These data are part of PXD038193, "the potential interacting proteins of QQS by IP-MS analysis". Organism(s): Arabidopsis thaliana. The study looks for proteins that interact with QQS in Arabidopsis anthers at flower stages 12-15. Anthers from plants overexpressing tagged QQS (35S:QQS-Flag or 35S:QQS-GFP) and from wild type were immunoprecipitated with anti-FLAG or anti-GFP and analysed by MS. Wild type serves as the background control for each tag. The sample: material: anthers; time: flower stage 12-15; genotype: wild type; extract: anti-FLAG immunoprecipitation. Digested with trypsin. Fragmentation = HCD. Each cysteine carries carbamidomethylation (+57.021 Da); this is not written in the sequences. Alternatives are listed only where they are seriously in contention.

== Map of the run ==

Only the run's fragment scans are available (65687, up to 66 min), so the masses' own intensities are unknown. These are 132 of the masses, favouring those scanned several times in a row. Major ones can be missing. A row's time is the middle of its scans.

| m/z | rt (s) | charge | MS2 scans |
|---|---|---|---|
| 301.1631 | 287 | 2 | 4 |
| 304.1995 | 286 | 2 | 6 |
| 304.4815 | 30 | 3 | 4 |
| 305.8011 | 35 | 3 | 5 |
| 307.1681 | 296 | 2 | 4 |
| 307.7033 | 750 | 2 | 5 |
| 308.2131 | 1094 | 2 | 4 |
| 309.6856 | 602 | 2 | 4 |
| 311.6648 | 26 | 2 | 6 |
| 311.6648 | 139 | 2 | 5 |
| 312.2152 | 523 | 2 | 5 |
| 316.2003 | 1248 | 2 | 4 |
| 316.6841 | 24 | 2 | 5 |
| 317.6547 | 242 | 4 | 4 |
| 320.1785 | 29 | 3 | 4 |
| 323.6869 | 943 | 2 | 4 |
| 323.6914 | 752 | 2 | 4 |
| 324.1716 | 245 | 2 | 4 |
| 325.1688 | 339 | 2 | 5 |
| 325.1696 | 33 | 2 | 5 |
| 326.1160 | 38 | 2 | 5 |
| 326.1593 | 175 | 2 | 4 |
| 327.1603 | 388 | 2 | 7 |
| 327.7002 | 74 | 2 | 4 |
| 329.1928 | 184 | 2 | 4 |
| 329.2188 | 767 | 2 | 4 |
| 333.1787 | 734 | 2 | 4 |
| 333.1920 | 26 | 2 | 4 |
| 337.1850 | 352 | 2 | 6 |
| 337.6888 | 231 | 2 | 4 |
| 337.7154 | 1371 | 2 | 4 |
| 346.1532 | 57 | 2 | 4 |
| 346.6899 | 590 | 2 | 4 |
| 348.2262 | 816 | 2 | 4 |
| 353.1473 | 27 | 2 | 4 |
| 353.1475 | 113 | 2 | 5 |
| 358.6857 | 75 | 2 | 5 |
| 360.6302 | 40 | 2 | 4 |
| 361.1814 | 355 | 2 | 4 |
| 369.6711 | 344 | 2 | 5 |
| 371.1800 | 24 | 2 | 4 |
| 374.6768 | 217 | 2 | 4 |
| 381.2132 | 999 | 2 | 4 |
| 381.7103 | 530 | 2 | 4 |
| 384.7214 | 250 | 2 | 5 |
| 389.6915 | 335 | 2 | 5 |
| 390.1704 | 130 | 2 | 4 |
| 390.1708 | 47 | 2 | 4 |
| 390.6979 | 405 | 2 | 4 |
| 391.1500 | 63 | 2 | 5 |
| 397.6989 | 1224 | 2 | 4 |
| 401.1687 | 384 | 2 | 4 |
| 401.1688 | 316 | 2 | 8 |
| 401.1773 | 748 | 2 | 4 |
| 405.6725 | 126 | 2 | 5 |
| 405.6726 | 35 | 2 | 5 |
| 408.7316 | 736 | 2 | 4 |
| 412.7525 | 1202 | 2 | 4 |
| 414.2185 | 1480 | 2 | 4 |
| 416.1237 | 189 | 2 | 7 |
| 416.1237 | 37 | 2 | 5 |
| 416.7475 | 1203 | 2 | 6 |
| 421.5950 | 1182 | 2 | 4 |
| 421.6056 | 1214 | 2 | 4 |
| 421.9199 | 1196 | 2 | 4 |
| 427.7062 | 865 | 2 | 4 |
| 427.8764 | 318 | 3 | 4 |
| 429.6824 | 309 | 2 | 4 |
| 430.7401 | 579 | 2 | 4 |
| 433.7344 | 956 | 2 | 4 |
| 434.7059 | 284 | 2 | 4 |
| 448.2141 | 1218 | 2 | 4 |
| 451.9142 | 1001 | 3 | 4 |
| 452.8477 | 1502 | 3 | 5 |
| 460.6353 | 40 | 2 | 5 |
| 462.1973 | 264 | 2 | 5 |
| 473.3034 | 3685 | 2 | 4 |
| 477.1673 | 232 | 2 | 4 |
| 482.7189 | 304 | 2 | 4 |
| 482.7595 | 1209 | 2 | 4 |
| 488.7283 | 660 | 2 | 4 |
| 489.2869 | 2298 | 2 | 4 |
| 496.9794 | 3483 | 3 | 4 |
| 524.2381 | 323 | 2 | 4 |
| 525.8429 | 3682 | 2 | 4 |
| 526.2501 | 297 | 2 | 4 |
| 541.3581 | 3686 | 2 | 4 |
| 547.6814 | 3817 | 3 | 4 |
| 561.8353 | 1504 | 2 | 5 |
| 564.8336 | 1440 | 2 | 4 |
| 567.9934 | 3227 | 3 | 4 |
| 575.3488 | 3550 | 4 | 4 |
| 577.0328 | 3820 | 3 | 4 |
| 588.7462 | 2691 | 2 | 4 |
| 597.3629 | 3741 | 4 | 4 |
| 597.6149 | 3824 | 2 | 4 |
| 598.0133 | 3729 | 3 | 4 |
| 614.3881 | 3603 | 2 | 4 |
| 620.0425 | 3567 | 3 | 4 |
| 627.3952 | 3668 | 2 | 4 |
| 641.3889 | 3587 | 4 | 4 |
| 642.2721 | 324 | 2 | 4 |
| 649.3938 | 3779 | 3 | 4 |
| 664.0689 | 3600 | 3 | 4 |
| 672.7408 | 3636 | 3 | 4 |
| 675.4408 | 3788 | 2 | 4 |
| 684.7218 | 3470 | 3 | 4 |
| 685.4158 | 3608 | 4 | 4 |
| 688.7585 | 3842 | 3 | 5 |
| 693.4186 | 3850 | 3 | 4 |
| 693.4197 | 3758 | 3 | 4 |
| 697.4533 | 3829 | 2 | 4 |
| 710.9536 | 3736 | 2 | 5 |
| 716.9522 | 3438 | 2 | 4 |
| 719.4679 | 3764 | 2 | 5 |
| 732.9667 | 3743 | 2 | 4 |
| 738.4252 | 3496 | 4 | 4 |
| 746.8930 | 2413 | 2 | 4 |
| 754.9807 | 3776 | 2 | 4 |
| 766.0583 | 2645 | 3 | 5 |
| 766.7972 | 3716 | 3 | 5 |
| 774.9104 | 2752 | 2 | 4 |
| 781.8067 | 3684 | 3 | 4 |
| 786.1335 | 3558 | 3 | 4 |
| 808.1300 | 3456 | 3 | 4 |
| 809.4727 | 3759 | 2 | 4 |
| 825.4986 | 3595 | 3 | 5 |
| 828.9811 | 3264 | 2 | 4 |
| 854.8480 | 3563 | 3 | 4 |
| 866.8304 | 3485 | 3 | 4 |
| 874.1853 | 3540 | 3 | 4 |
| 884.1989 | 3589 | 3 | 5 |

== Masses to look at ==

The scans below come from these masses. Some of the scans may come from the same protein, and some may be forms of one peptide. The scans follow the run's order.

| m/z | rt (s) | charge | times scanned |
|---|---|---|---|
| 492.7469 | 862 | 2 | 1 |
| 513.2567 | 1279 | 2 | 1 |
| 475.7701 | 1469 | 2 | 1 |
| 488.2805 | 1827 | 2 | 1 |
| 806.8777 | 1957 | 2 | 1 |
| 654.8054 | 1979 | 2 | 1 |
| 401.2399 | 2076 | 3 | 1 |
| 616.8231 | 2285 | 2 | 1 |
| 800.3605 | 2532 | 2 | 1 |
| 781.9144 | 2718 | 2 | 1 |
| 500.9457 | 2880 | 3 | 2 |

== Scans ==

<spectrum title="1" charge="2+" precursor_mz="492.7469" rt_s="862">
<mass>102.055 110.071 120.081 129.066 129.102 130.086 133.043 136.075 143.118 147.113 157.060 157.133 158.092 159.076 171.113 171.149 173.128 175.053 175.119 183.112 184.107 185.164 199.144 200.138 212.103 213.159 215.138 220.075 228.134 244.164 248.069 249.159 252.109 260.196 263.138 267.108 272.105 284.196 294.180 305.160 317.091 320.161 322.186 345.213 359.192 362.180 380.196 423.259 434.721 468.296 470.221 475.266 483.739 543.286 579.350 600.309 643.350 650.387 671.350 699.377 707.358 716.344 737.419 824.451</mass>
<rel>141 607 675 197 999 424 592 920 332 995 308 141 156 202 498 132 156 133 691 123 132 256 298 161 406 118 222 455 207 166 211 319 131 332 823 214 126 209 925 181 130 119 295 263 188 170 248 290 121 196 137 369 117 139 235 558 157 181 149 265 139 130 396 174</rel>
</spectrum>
Possible identities:
  CSSAGVYLK: 99%
From: Chloroplast stem-loop binding protein of 41 kDa b, chloroplastic (CSP41B, Q9SA52)
Marked peaks: y1-H2O = 129.102 | y1-NH3 = 130.086 | a1 = 133.043 | Y immonium = 136.075 | y1 = 147.113 | a2 = 220.075 | AGV internal = 228.134 | b2 = 248.069 | y2 = 260.196 | b3-H2O = 317.091 | GVY internal = 320.161 | y3 = 423.259 | precursor-H2O^2 = 483.739 | y5 = 579.350 | y6 = 650.387 | y7 = 737.419 | y8 = 824.451

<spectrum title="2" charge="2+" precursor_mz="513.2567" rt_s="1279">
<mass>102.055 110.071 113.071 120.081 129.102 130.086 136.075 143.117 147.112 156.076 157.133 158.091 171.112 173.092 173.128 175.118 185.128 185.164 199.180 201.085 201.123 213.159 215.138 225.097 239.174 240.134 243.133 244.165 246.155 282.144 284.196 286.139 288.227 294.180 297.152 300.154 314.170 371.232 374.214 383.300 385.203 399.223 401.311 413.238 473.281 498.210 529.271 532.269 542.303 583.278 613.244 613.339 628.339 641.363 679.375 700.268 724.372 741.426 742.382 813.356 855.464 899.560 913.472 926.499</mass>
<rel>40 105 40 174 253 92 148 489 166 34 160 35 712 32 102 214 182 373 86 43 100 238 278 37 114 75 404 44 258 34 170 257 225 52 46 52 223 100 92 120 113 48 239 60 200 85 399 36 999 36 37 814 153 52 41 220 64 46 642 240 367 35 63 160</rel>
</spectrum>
Possible identities:
  VLISDYCR: 90%
From: Phosphoethanolamine N-methyltransferase 1 (NMT1, Q9FR44)
Marked peaks: Y immonium = 136.075 | y1-NH3 = 158.091 | y1 = 175.118 | a2 = 185.164 | b2 = 213.159 | y3 = 498.210 | y4 = 613.244 | y5 = 700.268 | y6 = 813.356

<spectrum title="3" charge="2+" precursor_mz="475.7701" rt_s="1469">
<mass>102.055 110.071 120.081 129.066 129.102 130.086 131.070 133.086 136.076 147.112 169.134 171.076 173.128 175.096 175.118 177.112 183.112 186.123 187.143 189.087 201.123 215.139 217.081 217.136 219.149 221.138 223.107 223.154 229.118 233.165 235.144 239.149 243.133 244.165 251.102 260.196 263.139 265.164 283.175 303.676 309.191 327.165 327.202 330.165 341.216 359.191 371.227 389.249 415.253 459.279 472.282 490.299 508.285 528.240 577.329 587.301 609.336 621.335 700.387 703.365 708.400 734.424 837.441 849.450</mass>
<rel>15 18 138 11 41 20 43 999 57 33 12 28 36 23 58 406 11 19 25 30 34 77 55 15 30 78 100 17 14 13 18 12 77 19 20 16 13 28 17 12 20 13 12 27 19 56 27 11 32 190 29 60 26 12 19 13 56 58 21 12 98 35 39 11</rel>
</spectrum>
Possible identities:
  IEVTGIYR: 90%
From: DNA replication licensing factor MCM4 (MCM4, Q0WVF5)
Marked peaks: E immonium = 102.055 | Y immonium = 136.076 | y1 = 175.118 | a2 = 215.139 | b2 = 243.133 | y4 = 508.285 | y5 = 609.336 | y6 = 708.400 | y7 = 837.441

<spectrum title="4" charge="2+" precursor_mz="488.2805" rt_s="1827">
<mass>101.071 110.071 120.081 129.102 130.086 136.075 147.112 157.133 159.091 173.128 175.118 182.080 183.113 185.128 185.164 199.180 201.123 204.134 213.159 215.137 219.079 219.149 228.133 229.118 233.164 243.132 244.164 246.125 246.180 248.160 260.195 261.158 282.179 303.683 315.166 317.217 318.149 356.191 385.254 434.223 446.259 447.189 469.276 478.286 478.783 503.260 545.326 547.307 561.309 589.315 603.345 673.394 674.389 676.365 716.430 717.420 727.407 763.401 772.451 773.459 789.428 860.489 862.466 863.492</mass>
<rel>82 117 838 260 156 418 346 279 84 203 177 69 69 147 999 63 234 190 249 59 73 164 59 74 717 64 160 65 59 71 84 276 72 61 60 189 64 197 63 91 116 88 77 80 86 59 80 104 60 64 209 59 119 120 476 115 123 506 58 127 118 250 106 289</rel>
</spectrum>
Possible identities:
  LVSMVELGK: 99%
From: UDP-glycosyltransferase 88A1 (UGT88A1, Q9LK73)
Marked peaks: y1-H2O = 129.102 | y1-NH3 = 130.086 | y1 = 147.112 | a2 = 185.164 | y2 = 204.134 | b2 = 213.159 | b3-H2O = 282.179 | y3 = 317.217 | VSM internal = 318.149 | y4 = 446.259 | SMVE internal = 447.189 | y5 = 545.326 | y6 = 676.365 | y7 = 763.401 | y8 = 862.466

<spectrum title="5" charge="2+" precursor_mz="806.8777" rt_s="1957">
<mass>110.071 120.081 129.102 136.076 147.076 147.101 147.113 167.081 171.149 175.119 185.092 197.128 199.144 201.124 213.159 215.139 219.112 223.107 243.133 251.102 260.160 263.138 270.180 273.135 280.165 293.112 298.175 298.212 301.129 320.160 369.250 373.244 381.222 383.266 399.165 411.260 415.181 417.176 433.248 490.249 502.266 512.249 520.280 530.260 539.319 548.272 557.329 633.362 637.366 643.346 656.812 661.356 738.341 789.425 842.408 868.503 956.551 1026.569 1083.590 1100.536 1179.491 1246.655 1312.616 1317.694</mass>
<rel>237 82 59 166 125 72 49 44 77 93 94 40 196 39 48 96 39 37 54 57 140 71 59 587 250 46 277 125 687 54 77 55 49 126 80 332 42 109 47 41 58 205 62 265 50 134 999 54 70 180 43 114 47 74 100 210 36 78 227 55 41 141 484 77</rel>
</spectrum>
Possible identities:
  HYPDNSFDVIYSR: 90%
From: Phosphoethanolamine N-methyltransferase 1 (NMT1, Q9FR44)
Marked peaks: H immonium = 110.071 | F immonium = 120.081 | Y immonium = 136.076 | y1 = 175.119 | a2 = 273.135 | b2 = 301.129 | y5 = 637.366 | y11^2 = 656.812 | y12^2 = 738.341 | y9 = 1100.536 | y11 = 1312.616

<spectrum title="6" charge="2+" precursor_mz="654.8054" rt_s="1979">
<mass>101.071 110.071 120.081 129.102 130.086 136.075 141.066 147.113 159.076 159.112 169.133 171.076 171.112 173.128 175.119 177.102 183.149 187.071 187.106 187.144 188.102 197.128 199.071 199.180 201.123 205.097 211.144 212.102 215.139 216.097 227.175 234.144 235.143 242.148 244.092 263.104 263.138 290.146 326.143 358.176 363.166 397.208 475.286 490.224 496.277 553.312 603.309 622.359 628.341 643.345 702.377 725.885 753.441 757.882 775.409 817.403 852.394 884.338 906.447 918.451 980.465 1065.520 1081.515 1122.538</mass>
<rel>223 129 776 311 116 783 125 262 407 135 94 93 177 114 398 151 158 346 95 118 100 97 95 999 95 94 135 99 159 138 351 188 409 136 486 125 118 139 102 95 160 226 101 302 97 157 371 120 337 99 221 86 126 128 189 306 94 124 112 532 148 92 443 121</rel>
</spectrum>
Possible identities:
  DAGFTDVIAEDR: 99%
From: Phosphoethanolamine N-methyltransferase 1 (NMT1, Q9FR44)
Marked peaks: F immonium = 120.081 | a2 = 159.076 | y1 = 175.119 | b2 = 187.071 | a3 = 216.097 | b3 = 244.092 | y2 = 290.146 | y4 = 490.224 | y5 = 603.309 | y6 = 702.377 | y7 = 817.403 | y8 = 918.451 | y9 = 1065.520 | y10 = 1122.538

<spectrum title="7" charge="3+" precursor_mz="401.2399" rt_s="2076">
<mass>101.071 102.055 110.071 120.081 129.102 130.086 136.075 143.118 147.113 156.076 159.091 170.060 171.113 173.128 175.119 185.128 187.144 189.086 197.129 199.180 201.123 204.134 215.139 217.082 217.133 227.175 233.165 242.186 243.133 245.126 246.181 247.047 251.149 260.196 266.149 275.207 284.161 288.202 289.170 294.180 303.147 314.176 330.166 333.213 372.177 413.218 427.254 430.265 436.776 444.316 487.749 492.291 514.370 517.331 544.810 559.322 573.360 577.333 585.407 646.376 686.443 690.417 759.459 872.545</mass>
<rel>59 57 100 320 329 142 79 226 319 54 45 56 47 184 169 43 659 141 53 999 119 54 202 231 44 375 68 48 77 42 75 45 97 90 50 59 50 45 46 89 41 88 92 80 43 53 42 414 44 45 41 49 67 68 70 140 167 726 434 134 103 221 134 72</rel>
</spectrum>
Possible identities:
  LSELLEELKK: 99%
From: DNA replication licensing factor MCM4 (MCM4, Q0WVF5)
Marked peaks: E immonium = 102.055 | y1-H2O = 129.102 | y1-NH3 = 130.086 | y1 = 147.113 | a2 = 173.128 | b2 = 201.123 | y2 = 275.207 | b3 = 330.166 | y7^2 = 436.776 | y8-H2O^2 = 492.291 | y4 = 517.331 | y9^2 = 544.810 | y5 = 646.376 | y6 = 759.459 | y7 = 872.545

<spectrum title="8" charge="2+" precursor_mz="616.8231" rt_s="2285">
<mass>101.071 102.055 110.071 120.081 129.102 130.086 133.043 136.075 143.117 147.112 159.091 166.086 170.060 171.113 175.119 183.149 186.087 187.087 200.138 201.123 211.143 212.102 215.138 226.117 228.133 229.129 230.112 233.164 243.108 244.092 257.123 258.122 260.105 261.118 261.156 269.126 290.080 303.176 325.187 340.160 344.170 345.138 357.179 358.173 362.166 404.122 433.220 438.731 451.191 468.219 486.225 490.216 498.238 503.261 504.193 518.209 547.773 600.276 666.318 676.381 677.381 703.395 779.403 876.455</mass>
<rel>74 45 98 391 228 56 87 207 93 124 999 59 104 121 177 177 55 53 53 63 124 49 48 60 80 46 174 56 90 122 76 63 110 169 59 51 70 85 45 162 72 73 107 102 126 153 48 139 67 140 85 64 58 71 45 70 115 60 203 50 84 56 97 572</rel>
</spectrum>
Possible identities:
  VAWPLYAEQR: 99%
From: UDP-glycosyltransferase 88A1 (UGT88A1, Q9LK73)
Marked peaks: Q immonium = 101.071 | E immonium = 102.055 | Y immonium = 136.075 | a2 = 143.117 | W immonium = 159.091 | b2 = 171.113 | y1 = 175.119 | y2 = 303.176 | y7^2 = 438.731 | y4-NH3 = 486.225 | y4 = 503.261 | y5 = 666.318 | y6 = 779.403 | y7 = 876.455

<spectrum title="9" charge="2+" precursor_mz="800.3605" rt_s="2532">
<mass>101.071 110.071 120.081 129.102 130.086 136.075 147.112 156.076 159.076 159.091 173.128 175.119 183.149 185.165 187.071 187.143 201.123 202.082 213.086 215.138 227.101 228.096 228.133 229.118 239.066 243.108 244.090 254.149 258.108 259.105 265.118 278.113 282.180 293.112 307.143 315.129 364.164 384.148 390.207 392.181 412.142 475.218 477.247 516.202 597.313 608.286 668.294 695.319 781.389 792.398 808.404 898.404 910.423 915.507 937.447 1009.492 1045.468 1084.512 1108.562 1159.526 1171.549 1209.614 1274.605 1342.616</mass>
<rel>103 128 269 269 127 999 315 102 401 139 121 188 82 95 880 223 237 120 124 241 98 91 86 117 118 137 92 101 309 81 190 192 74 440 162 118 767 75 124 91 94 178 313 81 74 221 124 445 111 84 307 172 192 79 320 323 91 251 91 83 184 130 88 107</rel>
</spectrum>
Possible identities:
  DAAGNSFELSMIGCK: 99%
From: Phosphoethanolamine N-methyltransferase 1 (NMT1, Q9FR44)
Marked peaks: F immonium = 120.081 | y1-H2O = 129.102 | y1-NH3 = 130.086 | y1 = 147.112 | a2 = 159.076 | LS-CO internal = 173.128 | b2 = 187.071 | LS internal = 201.123 | NS internal = 202.082 | AGN internal = 243.108 | b3 = 258.108 | GNS internal = 259.105 | y2 = 307.143 | b4 = 315.129 | y3 = 364.164 | b5-NH3 = 412.142 | y4 = 477.247 | b6 = 516.202 | y5 = 608.286 | y6 = 695.319 | y7 = 808.404 | y8 = 937.447 | y9 = 1084.512 | y10 = 1171.549 | y12 = 1342.616

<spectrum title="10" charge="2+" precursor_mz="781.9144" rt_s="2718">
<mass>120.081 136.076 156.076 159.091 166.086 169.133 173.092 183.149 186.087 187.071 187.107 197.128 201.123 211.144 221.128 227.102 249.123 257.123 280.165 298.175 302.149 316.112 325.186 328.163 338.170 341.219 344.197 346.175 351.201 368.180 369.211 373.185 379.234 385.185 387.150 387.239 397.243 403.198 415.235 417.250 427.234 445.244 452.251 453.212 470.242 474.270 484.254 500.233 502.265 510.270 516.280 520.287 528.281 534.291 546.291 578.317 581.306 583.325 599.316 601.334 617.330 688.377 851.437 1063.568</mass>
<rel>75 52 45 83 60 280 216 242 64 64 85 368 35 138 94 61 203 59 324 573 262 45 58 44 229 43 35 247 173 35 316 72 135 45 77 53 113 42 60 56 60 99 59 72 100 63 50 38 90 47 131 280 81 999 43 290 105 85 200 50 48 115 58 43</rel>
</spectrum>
Possible identities:
  GEEAIVLYPAPPIGH: 85%
From: UDP-glycosyltransferase 88A1 (UGT88A1, Q9LK73)
Marked peaks: Y immonium = 136.076 | y1 = 156.076 | b2 = 187.071 | b3 = 316.112 | b4 = 387.150 | b5 = 500.233 | y5 = 520.287 | y7 = 688.377 | y8 = 851.437

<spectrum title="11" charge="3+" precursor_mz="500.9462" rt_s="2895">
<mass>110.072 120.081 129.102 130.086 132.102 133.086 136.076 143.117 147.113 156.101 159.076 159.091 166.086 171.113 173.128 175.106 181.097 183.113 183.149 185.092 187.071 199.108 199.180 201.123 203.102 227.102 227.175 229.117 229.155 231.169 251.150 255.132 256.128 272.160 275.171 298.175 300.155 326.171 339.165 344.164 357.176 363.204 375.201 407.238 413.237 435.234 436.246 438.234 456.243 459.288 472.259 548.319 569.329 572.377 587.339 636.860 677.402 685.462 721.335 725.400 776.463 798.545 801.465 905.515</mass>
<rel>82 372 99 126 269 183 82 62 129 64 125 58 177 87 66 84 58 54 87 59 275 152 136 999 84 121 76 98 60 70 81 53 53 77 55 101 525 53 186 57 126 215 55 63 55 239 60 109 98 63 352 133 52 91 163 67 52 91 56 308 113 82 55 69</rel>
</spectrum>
Possible identities:
  DIPTVHIPGVPPMK: 90%
From: UDP-glycosyltransferase 88A1 (UGT88A1, Q9LK73)
Marked peaks: H immonium = 110.072 | y1-H2O = 129.102 | y1-NH3 = 130.086 | y1 = 147.113 | a2 = 201.123 | b2 = 229.117 | a3 = 298.175 | b3 = 326.171 | y7^2 = 363.204 | PTVH internal = 435.234 | y4 = 472.259 | PTVHI internal = 548.319 | y12^2 = 636.860 | y7 = 725.400
Apparently also in the isolation window: TTLLLALAGK [z=2] - b2 = 203.102 | y3 = 275.171 | y6 = 572.377 | y7 = 685.462 | y8 = 798.545

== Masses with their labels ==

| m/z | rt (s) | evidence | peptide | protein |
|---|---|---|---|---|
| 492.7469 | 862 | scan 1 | CSSAGVYLK | CSP41B |
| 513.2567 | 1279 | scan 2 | VLISDYCR | NMT1 |
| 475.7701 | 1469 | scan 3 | IEVTGIYR | MCM4 |
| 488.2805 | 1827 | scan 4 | LVSMVELGK | UGT88A1 |
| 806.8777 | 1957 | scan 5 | HYPDNSFDVIYSR | NMT1 |
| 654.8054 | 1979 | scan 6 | DAGFTDVIAEDR | NMT1 |
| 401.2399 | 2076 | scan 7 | LSELLEELKK | MCM4 |
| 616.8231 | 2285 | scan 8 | VAWPLYAEQR | UGT88A1 |
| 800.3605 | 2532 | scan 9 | DAAGNSFELSMIGCK | NMT1 |
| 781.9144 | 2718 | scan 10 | GEEAIVLYPAPPIGH | UGT88A1 |
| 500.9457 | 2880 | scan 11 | DIPTVHIPGVPPMK | UGT88A1 |

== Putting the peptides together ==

- Scans 2, 5, 6 and 9: 4 peptides of Phosphoethanolamine N-methyltransferase 1 (NMT1, Q9FR44). These scans cover residues 193-207, 343-355, 381-388 and 420-431 of its 491 residues.
- Scans 3 and 7: 2 peptides of DNA replication licensing factor MCM4 (MCM4, Q0WVF5). These scans cover residues 356-363 and 801-810 of its 847 residues.
- Scans 4, 8, 10 and 11: 4 peptides of UDP-glycosyltransferase 88A1 (UGT88A1, Q9LK73). These scans cover residues 2-25, 167-180 and 376-385 of its 462 residues.